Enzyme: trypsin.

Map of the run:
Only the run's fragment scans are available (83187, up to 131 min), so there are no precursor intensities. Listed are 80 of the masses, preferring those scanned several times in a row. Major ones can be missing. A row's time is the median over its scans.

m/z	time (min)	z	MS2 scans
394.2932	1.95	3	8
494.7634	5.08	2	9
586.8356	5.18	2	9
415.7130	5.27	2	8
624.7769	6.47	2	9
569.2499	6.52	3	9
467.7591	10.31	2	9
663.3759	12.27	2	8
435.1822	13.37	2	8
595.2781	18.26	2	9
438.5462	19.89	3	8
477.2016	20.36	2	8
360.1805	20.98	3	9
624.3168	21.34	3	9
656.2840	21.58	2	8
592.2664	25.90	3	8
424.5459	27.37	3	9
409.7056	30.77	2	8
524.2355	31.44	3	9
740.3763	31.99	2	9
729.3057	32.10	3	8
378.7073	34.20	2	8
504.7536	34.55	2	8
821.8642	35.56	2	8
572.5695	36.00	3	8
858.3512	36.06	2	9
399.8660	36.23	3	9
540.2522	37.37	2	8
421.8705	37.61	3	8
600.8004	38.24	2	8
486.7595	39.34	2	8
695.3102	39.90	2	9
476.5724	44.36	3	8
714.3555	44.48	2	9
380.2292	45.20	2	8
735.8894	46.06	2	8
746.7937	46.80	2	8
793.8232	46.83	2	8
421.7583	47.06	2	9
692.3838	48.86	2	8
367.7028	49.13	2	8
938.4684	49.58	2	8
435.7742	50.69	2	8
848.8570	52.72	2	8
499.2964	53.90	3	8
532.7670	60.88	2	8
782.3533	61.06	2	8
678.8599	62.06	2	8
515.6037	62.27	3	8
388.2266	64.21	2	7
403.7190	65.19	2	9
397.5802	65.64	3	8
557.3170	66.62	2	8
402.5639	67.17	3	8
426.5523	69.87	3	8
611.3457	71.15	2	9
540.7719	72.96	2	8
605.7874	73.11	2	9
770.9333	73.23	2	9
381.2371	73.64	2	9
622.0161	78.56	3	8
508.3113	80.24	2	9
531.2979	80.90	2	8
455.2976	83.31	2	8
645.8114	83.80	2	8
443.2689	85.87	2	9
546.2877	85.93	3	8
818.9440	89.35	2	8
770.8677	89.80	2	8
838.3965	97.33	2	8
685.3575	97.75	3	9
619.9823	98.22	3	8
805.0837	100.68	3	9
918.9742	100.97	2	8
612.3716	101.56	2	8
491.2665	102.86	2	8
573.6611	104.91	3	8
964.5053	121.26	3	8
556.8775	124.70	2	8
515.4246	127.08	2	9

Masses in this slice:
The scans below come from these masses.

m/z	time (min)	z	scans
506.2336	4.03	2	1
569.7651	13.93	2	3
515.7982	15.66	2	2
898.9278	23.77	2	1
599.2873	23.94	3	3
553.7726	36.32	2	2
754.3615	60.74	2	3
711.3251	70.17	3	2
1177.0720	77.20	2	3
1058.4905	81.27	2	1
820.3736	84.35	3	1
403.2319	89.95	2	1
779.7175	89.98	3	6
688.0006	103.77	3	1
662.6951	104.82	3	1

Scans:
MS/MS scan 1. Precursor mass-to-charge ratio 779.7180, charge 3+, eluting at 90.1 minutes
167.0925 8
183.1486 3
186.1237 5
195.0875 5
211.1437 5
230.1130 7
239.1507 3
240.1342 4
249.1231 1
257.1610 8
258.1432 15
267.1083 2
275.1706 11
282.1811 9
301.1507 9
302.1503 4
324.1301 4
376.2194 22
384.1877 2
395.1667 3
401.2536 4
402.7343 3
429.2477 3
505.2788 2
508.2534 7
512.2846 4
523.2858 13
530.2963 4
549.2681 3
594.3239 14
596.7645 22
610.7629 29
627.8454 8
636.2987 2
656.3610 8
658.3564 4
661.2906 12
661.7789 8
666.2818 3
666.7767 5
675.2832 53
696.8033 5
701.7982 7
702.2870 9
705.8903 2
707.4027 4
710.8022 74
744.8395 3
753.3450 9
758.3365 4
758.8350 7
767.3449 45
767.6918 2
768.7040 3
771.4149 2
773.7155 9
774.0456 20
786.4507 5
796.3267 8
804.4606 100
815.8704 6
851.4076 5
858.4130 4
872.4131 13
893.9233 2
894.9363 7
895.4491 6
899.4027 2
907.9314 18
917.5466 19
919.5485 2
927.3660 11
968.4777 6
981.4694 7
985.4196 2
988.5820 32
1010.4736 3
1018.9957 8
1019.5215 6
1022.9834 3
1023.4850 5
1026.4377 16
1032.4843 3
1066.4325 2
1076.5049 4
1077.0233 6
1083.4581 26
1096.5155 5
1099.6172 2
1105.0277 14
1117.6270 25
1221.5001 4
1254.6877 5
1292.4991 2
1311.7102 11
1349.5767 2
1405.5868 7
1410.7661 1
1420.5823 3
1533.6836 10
Top hit: KGDTFSC(cam)MVGHEALPLAFTQK (near certain)
Assignments:
  804.4606 y7
  710.8022 b13(2+)
  675.2832 b12(2+)
  767.3449 b14(2+)
  988.5820 y9
  610.7629 b11(2+)
  1083.4581 b10
  1117.6270 y10
  376.2194 y3
  774.0456 parent-17(3+)
  917.5466 y8
  907.9314 b17(2+)
  1026.4377 b9
  258.1432 y2-17
  1105.0277 y20(2+)
  594.3239 y5
  523.2858 y4
  872.4131 b16(2+)
  275.1706 y2
  1311.7102 y12
  927.3660 b8
  1533.6836 b14
  301.1507 b3
  282.1811 int(ALP)
  773.7155 parent-18(3+)
  702.2870 b13-17(2+)
  257.1610 y2-18
  627.8454 y11(2+)
  1018.9957 y18(2+)
  796.3267 b7
  656.3610 y12(2+)
  167.0925 int(GH-28)
  230.1130 int(TQ)
  758.8350 b14-17(2+)
  701.7982 b13-18(2+)
  981.4694 b18(2+)
  894.9363 y16(2+)
  968.4777 y17(2+)
  815.8704 b15(2+)
  786.4507 y7-18
  186.1237 b2
  1096.5155 y20-17(2+)
  1023.4850 b19-17(2+)
  666.7767 b12-17(2+)
  195.0875 int(GH)
  1254.6877 y11
  211.1437 int(LP)
  758.3365 b14-18(2+)
  1076.5049 y19(2+)
  324.1301 int(GHE)
  658.3564 int(PLAFTQ)
  707.4027 y6
  530.2963 int(PLAFT)
  666.2818 b12-18(2+)
  402.7343 y7(2+)
  395.1667 int(GHEA)
  1420.5823 b13
  549.2681 b5
  429.2477 int(PLAF)
  183.1486 int(LP-28)
  1022.9834 b19-18(2+)
  384.1877 b4-18
  267.1083 int(HE)
  1099.6172 y10-18
  771.4149 y14(2+)
  505.2788 y4-18
  1066.4325 b10-17
  636.2987 b6
  705.8903 y13(2+)
  1410.7661 y13
  249.1231 int(TF)

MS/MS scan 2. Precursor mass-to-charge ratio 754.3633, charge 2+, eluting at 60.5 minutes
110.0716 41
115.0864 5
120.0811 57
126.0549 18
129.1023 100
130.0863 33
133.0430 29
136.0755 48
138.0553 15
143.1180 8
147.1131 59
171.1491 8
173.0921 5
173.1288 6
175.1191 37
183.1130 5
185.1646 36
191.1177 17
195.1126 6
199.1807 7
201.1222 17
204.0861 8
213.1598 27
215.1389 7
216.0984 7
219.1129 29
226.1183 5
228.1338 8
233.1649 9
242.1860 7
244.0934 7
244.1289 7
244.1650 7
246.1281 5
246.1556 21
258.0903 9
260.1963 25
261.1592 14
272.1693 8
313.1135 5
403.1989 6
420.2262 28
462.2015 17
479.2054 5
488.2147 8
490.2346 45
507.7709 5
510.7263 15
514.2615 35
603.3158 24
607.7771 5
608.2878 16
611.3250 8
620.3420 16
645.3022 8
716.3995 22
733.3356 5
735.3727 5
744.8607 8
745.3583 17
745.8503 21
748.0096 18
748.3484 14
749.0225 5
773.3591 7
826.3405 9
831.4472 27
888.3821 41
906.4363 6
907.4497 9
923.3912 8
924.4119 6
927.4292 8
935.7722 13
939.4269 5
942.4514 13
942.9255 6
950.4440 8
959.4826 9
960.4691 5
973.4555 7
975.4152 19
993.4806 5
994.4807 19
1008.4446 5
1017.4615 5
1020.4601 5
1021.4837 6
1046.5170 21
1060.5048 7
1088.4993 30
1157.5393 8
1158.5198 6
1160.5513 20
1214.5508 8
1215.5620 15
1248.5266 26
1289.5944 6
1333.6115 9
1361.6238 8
Top hit: FAENSQDLLSNGGR (near certain)
Assignments:
  120.0811 imm. F
  490.2346 y5
  888.3821 b8-17
  175.1191 y1
  1088.4993 b10-17
  219.1129 b2
  831.4472 y8
  603.3158 y6
  716.3995 y7
  745.8503 parent-17(2+)
  1046.5170 y10
  1160.5513 y11
  462.2015 b4
  191.1177 a2
  745.3583 parent-18(2+)
  942.4514 y9-17
  1333.6115 b13
  959.4826 y9
  645.3022 y12(2+)
  1289.5944 y12
  403.1989 y4
Apparently also in the isolation window: RIEDMGADSIC(cam)IK [z=2] - y1 147.1131, y2 260.1963, y3 420.2262, b4 514.2615, y5 620.3420, b7 773.3591, b9 975.4152, b11 1248.5266

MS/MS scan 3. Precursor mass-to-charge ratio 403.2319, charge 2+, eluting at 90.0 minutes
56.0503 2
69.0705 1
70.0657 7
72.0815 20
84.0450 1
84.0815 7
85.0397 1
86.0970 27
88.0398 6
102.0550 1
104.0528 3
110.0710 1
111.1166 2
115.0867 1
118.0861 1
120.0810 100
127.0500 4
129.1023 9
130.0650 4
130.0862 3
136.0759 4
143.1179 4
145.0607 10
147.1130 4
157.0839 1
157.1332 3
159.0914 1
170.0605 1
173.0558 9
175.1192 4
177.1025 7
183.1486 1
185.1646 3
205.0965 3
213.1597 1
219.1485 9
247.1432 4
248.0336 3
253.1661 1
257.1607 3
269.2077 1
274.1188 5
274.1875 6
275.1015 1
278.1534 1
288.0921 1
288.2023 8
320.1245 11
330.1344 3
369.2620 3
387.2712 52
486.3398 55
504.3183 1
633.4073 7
Top hit: DGFVIRV (near certain)
Assignments:
  120.0810 imm. F
  486.3398 y4
  387.2712 y3
  86.0970 imm. L/I
  72.0815 imm. V
  320.1245 b3
  145.0607 a2
  173.0558 b2
  219.1485 int(FV-28)
  177.1025 int(GF-28)
  633.4073 y5
  274.1875 y2
  88.0398 a1
  247.1432 int(FV)
  185.1646 int(VI-28)
  205.0965 int(GF)
  257.1607 y2-17
  369.2620 y3-18
  213.1597 int(VI)
  118.0861 y1

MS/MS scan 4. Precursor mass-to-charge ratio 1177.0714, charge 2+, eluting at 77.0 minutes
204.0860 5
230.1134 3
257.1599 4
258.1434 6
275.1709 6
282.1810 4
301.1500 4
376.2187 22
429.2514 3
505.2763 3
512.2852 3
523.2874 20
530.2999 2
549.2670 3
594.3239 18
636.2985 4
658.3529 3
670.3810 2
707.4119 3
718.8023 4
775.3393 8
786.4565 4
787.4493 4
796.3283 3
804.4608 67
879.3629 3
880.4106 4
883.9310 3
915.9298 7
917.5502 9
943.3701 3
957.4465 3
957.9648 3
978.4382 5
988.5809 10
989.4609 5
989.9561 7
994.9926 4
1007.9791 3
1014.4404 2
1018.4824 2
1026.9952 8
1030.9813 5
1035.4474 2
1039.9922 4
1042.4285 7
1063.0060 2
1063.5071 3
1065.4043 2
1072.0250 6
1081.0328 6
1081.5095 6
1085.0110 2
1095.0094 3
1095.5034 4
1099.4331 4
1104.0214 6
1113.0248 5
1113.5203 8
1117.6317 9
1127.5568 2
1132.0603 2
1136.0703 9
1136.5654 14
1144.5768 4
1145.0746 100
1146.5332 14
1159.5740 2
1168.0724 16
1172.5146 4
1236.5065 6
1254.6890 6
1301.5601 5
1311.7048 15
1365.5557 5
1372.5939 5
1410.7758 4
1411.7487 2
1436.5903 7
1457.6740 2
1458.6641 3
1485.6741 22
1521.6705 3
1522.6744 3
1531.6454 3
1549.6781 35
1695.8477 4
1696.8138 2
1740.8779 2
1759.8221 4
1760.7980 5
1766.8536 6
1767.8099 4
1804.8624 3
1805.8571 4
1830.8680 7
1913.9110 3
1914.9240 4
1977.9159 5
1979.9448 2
Compared with scan 1, the neutral mass is about 16.00 Da heavier. Shared peaks include that scan's y6, y7, y8, y9, y10, y11, y12 and y13. Moved by the same mass, divided by the ion's charge: scan 1's b8 to 943.3701, b9 to 1042.4285, b13 to 1436.5903, b13(2+) to 718.8023, b14 to 1549.6781.
Top hit: KGDTFSC(cam)M(ox)VGHEALPLAFTQK (near certain)
Assignments:
  1145.0746 parent-64(2+)
  804.4608 y7
  1549.6781 b14
  1485.6741 b14-64
  376.2187 y3
  523.2874 y4
  594.3239 y5
  1168.0724 parent-18(2+)
  1311.7048 y12
  988.5809 y9
  917.5502 y8
  1117.6317 y10
  1113.5203 y20(2+) 13C
  775.3393 b14(2+)
  1026.9952 y18(2+)
  915.9298 b17(2+)
  1436.5903 b13
  1830.8680 b17
  989.9561 b18(2+) 13C
  1042.4285 b9
  275.1709 y2
  1254.6890 y11
  258.1434 y2-17
  1104.0214 b20(2+)
  1766.8536 b17-64
  1236.5065 b11
  1365.5557 b12
  1113.0248 y20(2+)
  1301.5601 b12-64
  1372.5939 b13-64
  1030.9813 b19-18(2+)
  989.4609 b18(2+)
  1977.9159 b18
  978.4382 b9-64
  1172.5146 b11-64
  718.8023 b13(2+)
  1095.5034 b20-17(2+)
  880.4106 b16(2+)
  786.4565 y7-18
  1759.8221 b16
  1410.7758 y13
  1914.9240 b18-64 13C
  1039.9922 b19(2+)
  301.1500 b3
  257.1599 y2-18
  1805.8571 y16 13C
  994.9926 y18-64(2+)
  282.1810 int(ALP)
  636.2985 b6
  796.3283 b7
  658.3529 int(PLAFTQ)
  943.3701 b8
  549.2670 b5
  1913.9110 b18-64
  1804.8624 y16
  1095.0094 b20-18(2+)
  879.3629 b8-64
  230.1134 int(TQ)
  505.2763 y4-18
  429.2514 int(PLAF)
  707.4119 y6
  1014.4404 a9
  1740.8779 y16-64
  1018.4824 y18-17(2+)
  530.2999 int(PLAFT)

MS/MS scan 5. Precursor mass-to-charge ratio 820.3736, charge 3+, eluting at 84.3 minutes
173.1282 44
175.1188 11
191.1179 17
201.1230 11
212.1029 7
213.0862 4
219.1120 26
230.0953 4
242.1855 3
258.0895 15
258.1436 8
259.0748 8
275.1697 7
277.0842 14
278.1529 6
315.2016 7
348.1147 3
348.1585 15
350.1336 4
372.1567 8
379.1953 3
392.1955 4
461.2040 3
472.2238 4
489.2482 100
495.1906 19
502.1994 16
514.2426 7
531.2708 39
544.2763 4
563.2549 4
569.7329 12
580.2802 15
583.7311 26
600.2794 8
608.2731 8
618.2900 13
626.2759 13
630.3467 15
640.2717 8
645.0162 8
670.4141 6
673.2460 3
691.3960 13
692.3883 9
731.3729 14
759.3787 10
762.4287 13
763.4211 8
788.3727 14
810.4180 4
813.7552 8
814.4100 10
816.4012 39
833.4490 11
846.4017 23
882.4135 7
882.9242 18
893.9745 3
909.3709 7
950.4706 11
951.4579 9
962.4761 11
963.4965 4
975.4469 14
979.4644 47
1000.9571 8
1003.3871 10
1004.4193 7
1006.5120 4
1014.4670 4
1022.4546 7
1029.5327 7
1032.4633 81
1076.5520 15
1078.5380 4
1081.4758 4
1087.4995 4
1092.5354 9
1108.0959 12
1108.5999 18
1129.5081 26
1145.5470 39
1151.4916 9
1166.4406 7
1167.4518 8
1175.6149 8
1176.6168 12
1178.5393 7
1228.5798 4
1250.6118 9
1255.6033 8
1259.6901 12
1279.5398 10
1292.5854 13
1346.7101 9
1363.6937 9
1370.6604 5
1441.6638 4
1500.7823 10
Top hit: SIPC(cam)YGTTHADYIYGEVPC(cam)VR selected as M+1 (near certain)
Assignments:
  979.4644 y8
  173.1282 a2
  531.2708 y4
  816.4012 y7
  1129.5081 y19(2+)
  630.3467 y5
  175.1188 y1
  201.1230 b2
  759.3787 y6
  1092.5354 y9
  1000.9571 y17(2+)
  1255.6033 y10
  882.4135 y15-17(2+)
  514.2426 y4-17
  1370.6604 y11
  1441.6638 y12
  350.1336 int(ADY)

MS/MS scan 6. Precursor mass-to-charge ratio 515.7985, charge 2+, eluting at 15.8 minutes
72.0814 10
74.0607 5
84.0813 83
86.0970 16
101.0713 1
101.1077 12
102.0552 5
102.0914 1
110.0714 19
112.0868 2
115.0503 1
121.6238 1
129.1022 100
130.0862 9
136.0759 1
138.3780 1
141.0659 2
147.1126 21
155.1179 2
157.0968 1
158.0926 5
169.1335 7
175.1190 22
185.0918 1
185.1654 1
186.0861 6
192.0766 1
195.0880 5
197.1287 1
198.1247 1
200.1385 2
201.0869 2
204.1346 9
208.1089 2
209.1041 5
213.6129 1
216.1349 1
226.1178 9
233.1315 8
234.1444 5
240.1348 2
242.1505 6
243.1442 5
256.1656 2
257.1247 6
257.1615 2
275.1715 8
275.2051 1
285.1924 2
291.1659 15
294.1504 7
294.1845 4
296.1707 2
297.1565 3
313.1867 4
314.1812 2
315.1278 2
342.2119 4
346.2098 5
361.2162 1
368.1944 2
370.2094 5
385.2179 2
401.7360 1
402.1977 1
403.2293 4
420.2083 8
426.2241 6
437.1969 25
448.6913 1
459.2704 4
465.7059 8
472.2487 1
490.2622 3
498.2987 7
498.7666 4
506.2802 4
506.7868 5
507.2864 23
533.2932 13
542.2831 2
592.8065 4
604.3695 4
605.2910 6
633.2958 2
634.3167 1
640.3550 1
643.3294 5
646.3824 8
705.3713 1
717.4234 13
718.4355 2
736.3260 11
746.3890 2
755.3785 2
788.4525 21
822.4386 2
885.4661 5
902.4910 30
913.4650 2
Top hit: KNAAILEGSK (near certain)
Assignments:
  129.1022 y1-18
  84.0813 imm. K-17
  902.4910 y9
  507.2864 parent-17(2+)
  788.4525 y8
  147.1126 y1
  86.0970 imm. L/I
  291.1659 y3
  533.2932 y5
  101.1077 a1
  226.1178 b2-17
  130.0862 y1-17
  646.3824 y6
  420.2083 y4
  498.2987 b5
  257.1247 int(NAA)
  370.2094 int(NAAI)
  234.1444 y2
  243.1442 b2
  506.7868 parent-18(2+)
  102.0552 imm. E
  885.4661 y9-17
  297.1565 b3-17
  296.1707 b3-18
  368.1944 b4-17
  314.1812 b3
  256.1656 int(AAI)
  385.2179 b4
  216.1349 y2-18
  402.1977 y4-18

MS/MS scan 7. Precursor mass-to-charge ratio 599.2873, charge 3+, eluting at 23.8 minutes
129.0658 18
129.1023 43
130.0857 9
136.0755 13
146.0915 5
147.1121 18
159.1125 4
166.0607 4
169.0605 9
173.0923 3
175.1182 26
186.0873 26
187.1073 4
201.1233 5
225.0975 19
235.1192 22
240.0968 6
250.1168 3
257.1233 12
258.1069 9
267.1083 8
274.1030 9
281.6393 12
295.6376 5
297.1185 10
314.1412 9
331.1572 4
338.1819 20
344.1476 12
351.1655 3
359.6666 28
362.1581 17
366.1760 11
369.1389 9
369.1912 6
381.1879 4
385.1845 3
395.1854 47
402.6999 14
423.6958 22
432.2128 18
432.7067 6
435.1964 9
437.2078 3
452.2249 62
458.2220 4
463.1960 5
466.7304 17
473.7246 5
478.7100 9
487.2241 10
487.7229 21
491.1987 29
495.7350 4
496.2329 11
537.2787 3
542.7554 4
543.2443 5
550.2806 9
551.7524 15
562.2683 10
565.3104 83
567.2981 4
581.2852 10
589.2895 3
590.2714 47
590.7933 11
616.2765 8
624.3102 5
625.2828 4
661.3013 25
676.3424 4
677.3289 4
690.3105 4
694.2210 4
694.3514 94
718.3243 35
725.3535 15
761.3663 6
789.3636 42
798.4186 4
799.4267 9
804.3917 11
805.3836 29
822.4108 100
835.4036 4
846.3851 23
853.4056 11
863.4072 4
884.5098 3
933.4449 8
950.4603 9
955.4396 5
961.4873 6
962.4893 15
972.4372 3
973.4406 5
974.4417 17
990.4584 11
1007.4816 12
Top hit: SHHEVAGAGQQEINYR (near certain)
Assignments:
  822.4108 y6
  694.3514 y5
  565.3104 y4
  452.2249 y3
  395.1854 b8(2+)
  590.2714 b5
  789.3636 b8
  718.3243 b7
  805.3836 y6-17
  491.1987 b4
  359.6666 b7(2+)
  186.0873 int(GQ)
  175.1182 y1
  661.3013 b6
  846.3851 b9
  423.6958 b9(2+)
  487.7229 b10(2+)
  338.1819 y2
  225.0975 b2
  129.0658 int(AG)
  466.7304 y7-18(2+)
  362.1581 b3
  974.4417 b10
  551.7524 b11(2+)
  402.6999 y6-18(2+)
  136.0755 imm. Y
  1007.4816 y8
  344.1476 b3-18
  257.1233 int(QQ)
  990.4584 y8-17
  366.1760 int(HEV)
  804.3917 y6-18
  562.2683 a5
  950.4603 y7
  258.1069 int(QE)
  435.1964 y3-17
  616.2765 b12(2+)
  933.4449 y7-17
  267.1083 int(HE)
  761.3663 a8
  240.0968 int(QE-18)
  543.2443 b11-17(2+)
  295.6376 b5(2+)
  495.7350 y8-17(2+)
  677.3289 y5-17
  676.3424 y5-18
  542.7554 b11-18(2+)
  331.1572 b6(2+)
  385.1845 int(AGQQ)

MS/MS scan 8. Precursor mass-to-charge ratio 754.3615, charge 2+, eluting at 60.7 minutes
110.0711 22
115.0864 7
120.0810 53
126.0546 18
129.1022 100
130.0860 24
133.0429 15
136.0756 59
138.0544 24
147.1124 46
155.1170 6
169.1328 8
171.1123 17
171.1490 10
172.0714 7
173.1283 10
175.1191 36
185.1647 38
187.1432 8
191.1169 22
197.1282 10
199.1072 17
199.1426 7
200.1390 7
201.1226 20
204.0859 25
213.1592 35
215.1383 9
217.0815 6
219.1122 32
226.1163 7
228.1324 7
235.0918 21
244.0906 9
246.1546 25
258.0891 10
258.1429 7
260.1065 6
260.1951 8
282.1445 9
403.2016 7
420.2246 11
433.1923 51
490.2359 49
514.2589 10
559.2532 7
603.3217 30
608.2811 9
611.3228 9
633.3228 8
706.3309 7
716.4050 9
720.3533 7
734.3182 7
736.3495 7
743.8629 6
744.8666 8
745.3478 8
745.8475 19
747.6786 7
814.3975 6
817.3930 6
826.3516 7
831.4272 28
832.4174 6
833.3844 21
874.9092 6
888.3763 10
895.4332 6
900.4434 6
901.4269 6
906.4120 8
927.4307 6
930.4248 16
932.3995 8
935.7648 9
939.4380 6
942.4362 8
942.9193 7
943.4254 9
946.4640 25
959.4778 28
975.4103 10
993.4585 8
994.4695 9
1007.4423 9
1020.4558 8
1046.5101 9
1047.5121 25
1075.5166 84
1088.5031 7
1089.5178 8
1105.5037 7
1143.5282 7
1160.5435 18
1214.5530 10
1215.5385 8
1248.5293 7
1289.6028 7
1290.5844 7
The same precursor as scan 2 and at about the same time. The peaks in common include scan 2's y4, y5, y6, y7, y9, y10, y11 and y12.
Top hit: FAENSQDLLSNGGR (near certain)
Assignments:
  120.0810 imm. F
  490.2359 y5
  175.1191 y1
  219.1122 b2
  603.3217 y6
  831.4272 y8
  959.4778 y9
  191.1169 a2
  745.8475 parent-17(2+)
  1160.5435 y11
  888.3763 b8-17
  716.4050 y7
  1046.5101 y10
  745.3478 parent-18(2+)
  1088.5031 b10-17
  403.2016 y4
  1289.6028 y12
  1143.5282 y11-17
  1105.5037 b10
  814.3975 y8-17

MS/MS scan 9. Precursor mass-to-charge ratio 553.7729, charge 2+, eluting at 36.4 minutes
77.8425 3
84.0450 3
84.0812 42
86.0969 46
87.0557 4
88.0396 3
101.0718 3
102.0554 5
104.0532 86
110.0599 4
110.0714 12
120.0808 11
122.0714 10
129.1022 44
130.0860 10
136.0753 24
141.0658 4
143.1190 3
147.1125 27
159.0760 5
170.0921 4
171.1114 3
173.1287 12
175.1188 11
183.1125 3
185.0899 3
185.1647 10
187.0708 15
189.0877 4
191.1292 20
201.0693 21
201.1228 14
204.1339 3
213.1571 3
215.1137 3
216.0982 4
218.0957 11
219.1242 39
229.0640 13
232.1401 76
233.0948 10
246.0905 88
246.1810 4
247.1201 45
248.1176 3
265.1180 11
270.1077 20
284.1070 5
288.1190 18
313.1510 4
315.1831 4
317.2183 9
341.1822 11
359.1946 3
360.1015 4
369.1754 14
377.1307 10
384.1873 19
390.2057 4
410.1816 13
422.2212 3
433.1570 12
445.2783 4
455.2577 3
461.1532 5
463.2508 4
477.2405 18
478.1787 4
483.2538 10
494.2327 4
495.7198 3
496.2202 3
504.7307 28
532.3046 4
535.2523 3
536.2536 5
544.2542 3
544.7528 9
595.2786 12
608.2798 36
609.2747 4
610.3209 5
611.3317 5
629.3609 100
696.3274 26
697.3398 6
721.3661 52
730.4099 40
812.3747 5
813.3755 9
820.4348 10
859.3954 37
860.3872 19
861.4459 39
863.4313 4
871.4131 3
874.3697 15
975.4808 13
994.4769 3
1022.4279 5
Top hit: MNMTPSQAVK (near certain)
Assignments:
  629.3609 y6
  246.0905 b2
  104.0532 imm. M
  129.1022 y1-18
  84.0812 imm. K-17
  730.4099 y7
  861.4459 y8
  147.1125 y1
  384.1873 int(PSQA)
  229.0640 b2-17
  218.0957 a2
  130.0860 y1-17
  377.1307 b3
  483.2538 int(PSQAV)
  317.2183 y3
  461.1532 b4-17
  313.1510 int(PSQ)
  532.3046 y5
  246.1810 y2
  315.1831 y6(2+)
  445.2783 y4
  87.0557 imm. N
  360.1015 b3-17
  478.1787 b4
  84.0450 imm. Q-17
  422.2212 y8-18(2+)
  101.0718 imm. Q

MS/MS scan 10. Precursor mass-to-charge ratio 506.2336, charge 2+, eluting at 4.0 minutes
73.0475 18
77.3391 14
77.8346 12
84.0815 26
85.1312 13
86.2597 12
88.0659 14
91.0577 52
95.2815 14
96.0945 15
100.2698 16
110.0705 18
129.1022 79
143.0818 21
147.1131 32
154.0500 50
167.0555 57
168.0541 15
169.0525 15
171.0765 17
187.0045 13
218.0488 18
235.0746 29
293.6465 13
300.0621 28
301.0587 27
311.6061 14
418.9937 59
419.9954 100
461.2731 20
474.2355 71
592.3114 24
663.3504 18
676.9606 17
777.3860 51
Top hit: SM(ox)NAMGEKK (very likely)
Assignments:
  129.1022 y1-18
  474.2355 parent-64(2+)
  777.3860 y7
  147.1131 y1
  235.0746 b2
  84.0815 imm. K-17
  592.3114 y5
  461.2731 y4
  663.3504 y6
  171.0765 b2-64

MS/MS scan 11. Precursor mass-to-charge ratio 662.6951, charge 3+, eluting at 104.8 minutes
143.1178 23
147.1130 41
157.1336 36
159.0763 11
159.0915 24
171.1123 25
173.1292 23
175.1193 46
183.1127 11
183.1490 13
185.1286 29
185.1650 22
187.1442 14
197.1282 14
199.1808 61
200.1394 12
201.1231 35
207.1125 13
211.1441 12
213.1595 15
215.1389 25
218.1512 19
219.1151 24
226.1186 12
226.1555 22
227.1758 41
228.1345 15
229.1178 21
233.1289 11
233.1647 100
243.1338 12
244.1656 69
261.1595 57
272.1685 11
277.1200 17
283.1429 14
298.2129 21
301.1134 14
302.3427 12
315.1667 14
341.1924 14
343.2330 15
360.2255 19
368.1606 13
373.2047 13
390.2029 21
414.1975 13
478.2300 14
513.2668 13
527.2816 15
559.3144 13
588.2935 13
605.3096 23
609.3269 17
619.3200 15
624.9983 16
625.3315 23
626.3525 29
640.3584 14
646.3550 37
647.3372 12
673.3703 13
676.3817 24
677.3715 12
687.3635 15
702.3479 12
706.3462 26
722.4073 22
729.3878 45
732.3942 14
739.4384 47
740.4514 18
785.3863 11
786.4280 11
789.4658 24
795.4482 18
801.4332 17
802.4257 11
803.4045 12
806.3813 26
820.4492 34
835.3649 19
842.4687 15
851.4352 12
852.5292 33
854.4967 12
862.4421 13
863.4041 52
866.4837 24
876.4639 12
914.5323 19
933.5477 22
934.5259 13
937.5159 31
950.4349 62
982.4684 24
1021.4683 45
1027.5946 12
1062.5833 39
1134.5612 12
Top hit: LIANDIVIIASGC(cam)SAQAAAK (near certain)
Assignments:
  950.4349 y10
  199.1808 a2
  863.4041 y9
  739.4384 b7
  1021.4683 y11
  147.1130 y1
  227.1758 b2
  646.3550 y7
  201.1231 y2-17
  852.5292 b8
  806.3813 y8
  625.3315 y19(3+) 13C
  722.4073 b7-17
  298.2129 b3
  360.2255 y4
  218.1512 y2
  624.9983 y19(3+)
  527.2816 b5
  315.1667 y7-17(2+)
  301.1134 int(AND)
  640.3584 b6
  559.3144 y6
  414.1975 int(IAND)
  200.1394 y2-18
  1134.5612 y12

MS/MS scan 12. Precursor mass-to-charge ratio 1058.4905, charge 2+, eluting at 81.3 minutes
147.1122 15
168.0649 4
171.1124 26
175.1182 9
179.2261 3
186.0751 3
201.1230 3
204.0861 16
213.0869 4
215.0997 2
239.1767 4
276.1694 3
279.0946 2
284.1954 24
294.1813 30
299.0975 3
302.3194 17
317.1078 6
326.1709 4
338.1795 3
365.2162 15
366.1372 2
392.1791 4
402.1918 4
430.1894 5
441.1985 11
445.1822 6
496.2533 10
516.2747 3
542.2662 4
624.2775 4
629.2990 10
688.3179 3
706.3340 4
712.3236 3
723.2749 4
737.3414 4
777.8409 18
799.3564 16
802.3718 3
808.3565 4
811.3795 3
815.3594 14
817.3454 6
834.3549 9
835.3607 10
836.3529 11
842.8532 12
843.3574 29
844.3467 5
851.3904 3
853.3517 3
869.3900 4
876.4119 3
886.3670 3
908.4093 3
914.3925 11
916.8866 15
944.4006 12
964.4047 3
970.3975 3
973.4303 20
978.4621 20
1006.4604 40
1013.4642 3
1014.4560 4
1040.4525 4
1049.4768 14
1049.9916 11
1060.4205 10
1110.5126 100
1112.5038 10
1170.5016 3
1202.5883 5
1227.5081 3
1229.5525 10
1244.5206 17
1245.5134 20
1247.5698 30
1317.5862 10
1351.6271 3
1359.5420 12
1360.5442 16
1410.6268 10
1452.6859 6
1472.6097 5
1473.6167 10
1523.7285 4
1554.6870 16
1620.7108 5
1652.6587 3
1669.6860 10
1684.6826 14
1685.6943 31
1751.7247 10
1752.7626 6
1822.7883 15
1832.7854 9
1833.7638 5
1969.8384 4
Top hit: AVLYDGSYHPVDSSEMAFK (near certain)
Assignments:
  1110.5126 y10
  1006.4604 b9
  1247.5698 y11
  294.1813 y2
  171.1124 b2
  284.1954 b3
  973.4303 y17(2+)
  978.4621 a9
  777.8409 y14(2+)
  1554.6870 y14
  799.3564 y7
  365.2162 y3
  147.1122 y1
  916.8866 y16(2+)
  1822.7883 b17
  1049.4768 parent-18(2+)
  914.3925 y8
  1049.9916 parent-17(2+)
  1317.5862 b12
  1669.6860 y15
  1229.5525 y11-18
  835.3607 y15(2+)
  1751.7247 b16
  1410.6268 y12
  496.2533 y4
  1832.7854 y16
  445.1822 int(GSYH)
  1202.5883 b11
  1620.7108 b15
  737.3414 b14-18(2+)
  392.1791 int(LYD)
  1969.8384 b18
  624.2775 y11(2+)
  869.3900 b8
  1014.4560 y18-17(2+)
  706.3340 b7
  1652.6587 y15-17
  712.3236 y6
  1013.4642 y9
  688.3179 b7-18
  851.3904 b8-18
  276.1694 y2-18
  279.0946 int(YD)
  215.0997 int(VD)

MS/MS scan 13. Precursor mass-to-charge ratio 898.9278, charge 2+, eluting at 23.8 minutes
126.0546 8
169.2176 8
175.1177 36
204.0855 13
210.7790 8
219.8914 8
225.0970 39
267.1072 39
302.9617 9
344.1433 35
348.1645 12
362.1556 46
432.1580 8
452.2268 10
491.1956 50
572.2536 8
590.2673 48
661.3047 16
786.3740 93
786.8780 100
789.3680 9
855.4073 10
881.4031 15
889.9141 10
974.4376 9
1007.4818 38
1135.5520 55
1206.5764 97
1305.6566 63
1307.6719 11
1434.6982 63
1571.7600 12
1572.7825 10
Top hit: SHHEVAGAGQQEINYR selected as M+1 (near certain)
Assignments:
  786.8780 y14(2+) 13C
  1206.5764 y11
  786.3740 y14(2+)
  1434.6982 y13
  1305.6566 y12
  1135.5520 y10
  491.1956 b4
  590.2673 b5
  362.1556 b3
  267.1072 int(HE)
  225.0970 b2
  1007.4818 y8
  175.1177 y1
  344.1433 b3-18
  661.3047 b6
  1571.7600 y14
  889.9141 parent-17(2+)
  452.2268 y3
  789.3680 b8
  974.4376 b10
  572.2536 b5-18

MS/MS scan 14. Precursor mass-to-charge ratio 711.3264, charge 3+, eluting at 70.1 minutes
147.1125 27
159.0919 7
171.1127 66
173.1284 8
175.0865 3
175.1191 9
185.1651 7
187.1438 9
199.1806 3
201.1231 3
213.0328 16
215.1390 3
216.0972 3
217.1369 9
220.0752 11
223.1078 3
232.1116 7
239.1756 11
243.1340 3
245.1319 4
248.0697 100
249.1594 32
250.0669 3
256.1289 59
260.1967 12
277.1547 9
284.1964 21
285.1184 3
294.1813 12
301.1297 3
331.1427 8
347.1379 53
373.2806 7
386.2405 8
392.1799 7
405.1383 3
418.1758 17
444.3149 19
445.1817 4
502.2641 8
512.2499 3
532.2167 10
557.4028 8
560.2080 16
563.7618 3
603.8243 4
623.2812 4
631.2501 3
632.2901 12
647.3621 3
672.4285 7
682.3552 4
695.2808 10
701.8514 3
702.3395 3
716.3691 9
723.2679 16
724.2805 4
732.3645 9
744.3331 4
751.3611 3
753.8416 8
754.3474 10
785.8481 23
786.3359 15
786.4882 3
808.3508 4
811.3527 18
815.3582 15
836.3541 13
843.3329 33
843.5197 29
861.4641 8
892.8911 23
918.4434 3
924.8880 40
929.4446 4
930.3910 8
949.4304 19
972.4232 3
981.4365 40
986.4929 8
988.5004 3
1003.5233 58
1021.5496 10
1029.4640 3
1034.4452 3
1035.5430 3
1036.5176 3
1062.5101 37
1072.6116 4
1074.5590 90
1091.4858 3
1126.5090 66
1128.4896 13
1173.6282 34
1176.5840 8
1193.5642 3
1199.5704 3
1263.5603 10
Compared with scan 12, the neutral mass is about 15.99 Da heavier. The peaks in common include that scan's b2, b3, y1 and y2. Moved by the same mass: scan 12's y4 to 512.2499, y7 to 815.3582, y8 to 930.3910, y9 to 1029.4640, y10 to 1126.5090.
Top hit: AVLYDGSYHPVDSSEM(ox)AFK (near certain)
Assignments:
  171.1127 b2
  1126.5090 y10
  981.4365 y17(2+)
  924.8880 y16(2+)
  1062.5101 y10-64
  147.1125 y1
  892.8911 y16-64(2+)
  785.8481 y14(2+)
  284.1964 b3
  949.4304 y17-64(2+)
  815.3582 y7
  632.2901 y11(2+)
  294.1813 y2
  754.3474 y14-64(2+) 13C
  1263.5603 y11
  277.1547 y2-17
  930.3910 y8
  753.8416 y14-64(2+)
  392.1799 int(LYD)
  623.2812 y5-18
  445.1817 int(GSYH)
  563.7618 y10(2+)
  1199.5704 y11-64
  1029.4640 y9
  751.3611 y7-64
  512.2499 y4
  972.4232 y17-18(2+)
Apparently also in the isolation window: SC(cam)VAC(cam)GNDIALIK [z=2] - b2 248.0697, y2 260.1967, b3 347.1379, y3 373.2806, b4 418.1758, y4 444.3149, y5 557.4028, y6 672.4285, y9 1003.5233, y10 1074.5590, y11 1173.6282

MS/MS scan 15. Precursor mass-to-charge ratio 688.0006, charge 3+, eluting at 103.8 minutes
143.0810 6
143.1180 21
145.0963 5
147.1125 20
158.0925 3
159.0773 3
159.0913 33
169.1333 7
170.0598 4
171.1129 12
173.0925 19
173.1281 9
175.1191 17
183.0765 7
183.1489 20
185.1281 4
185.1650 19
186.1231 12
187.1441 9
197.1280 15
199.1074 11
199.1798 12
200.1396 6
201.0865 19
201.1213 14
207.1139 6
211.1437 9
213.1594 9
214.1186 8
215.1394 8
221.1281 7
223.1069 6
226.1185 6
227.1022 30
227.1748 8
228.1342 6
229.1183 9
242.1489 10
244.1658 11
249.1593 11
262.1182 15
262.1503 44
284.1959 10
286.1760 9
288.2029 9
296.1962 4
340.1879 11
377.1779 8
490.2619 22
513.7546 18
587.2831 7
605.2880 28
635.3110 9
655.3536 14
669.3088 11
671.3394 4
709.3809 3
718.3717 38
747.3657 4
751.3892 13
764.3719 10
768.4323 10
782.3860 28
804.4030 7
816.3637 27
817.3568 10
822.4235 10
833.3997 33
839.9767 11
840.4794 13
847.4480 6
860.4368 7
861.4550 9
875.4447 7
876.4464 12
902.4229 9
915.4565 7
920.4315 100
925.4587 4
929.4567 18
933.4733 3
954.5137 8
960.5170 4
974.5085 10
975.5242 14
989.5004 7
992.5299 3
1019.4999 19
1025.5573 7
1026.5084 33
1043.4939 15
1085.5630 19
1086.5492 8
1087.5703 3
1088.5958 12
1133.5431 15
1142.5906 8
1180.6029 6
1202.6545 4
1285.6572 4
Top hit: GGKFGSTFFNVSDLDLDSR (near certain)
Assignments:
  920.4315 y8
  262.1503 y2
  718.3717 y6
  833.3997 y7
  782.3860 b8
  605.2880 y5
  490.2619 y4
  1019.4999 y9
  929.4567 b9
  175.1191 y1
  1043.4939 b10
  1133.5431 y10
  764.3719 b8-18
  902.4229 y8-18
  635.3110 b7
  377.1779 y3
  587.2831 y5-18
  226.1185 b3-17
  158.0925 y1-17

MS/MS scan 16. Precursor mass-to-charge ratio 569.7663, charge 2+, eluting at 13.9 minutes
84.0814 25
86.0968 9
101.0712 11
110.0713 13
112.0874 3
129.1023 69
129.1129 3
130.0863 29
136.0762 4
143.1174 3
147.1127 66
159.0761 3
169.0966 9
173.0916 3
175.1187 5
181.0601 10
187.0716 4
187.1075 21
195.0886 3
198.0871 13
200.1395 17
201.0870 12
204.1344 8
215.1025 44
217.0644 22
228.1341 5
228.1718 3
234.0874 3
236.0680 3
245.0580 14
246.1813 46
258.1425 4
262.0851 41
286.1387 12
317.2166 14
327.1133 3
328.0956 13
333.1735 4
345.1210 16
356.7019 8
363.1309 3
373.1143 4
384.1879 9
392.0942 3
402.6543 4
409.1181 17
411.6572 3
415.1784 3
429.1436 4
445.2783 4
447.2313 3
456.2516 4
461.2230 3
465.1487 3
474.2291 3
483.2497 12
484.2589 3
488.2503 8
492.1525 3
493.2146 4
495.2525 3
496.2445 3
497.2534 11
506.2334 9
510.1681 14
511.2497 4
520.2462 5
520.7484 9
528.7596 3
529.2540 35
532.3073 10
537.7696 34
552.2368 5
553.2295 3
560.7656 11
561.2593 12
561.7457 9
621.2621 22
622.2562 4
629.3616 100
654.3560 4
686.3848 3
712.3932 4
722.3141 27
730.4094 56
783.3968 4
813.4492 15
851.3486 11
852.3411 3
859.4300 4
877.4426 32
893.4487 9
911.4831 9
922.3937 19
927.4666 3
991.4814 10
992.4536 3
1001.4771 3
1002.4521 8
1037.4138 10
Compared with scan 9, the neutral mass is about 31.99 Da heavier. The peaks in common include scan 9's y1, y2, y3, y4, y5, y6 and y7. Moved by the same mass: scan 9's b3 to 409.1181, b4 to 510.1681.
Top hit: M(ox)NM(ox)TPSQAVK (near certain)
Assignments:
  629.3616 y6
  129.1023 y1-18
  147.1127 y1
  730.4094 y7
  246.1813 y2
  262.0851 b2
  877.4426 y8
  130.0863 y1-17
  84.0814 imm. K-17
  409.1181 b3
  345.1210 b3-64
  813.4492 y8-64
  245.0580 b2-17
  317.2166 y3
  510.1681 b4
  198.0871 b2-64
  286.1387 int(TPS)
  561.2593 parent-17(2+)
  560.7656 parent-18(2+)
  101.0712 imm. Q
  991.4814 y9
  532.3073 y5
  384.1879 int(PSQA)
  356.7019 y7-18(2+)
  445.2783 y4
  712.3932 y7-18
  258.1425 y5-17(2+)
  859.4300 y8-18
  492.1525 b4-18
  392.0942 b3-17
  496.2445 y9(2+)
  228.1718 y2-18
  363.1309 int(NM(ox)T)
  234.0874 a2

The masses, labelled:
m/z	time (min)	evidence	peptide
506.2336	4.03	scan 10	SM(ox)NAMGEKK
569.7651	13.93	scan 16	M(ox)NM(ox)TPSQAVK
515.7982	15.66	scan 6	KNAAILEGSK
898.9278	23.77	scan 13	SHHEVAGAGQQEINYR selected as M+1
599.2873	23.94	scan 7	SHHEVAGAGQQEINYR
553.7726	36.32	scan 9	MNMTPSQAVK
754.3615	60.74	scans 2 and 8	FAENSQDLLSNGGR
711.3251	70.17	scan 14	AVLYDGSYHPVDSSEM(ox)AFK
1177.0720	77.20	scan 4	KGDTFSC(cam)M(ox)VGHEALPLAFTQK
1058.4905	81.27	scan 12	AVLYDGSYHPVDSSEMAFK
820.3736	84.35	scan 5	SIPC(cam)YGTTHADYIYGEVPC(cam)VR selected as M+1
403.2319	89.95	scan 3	DGFVIRV
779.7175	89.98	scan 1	KGDTFSC(cam)MVGHEALPLAFTQK
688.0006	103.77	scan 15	GGKFGSTFFNVSDLDLDSR
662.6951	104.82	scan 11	LIANDIVIIASGC(cam)SAQAAAK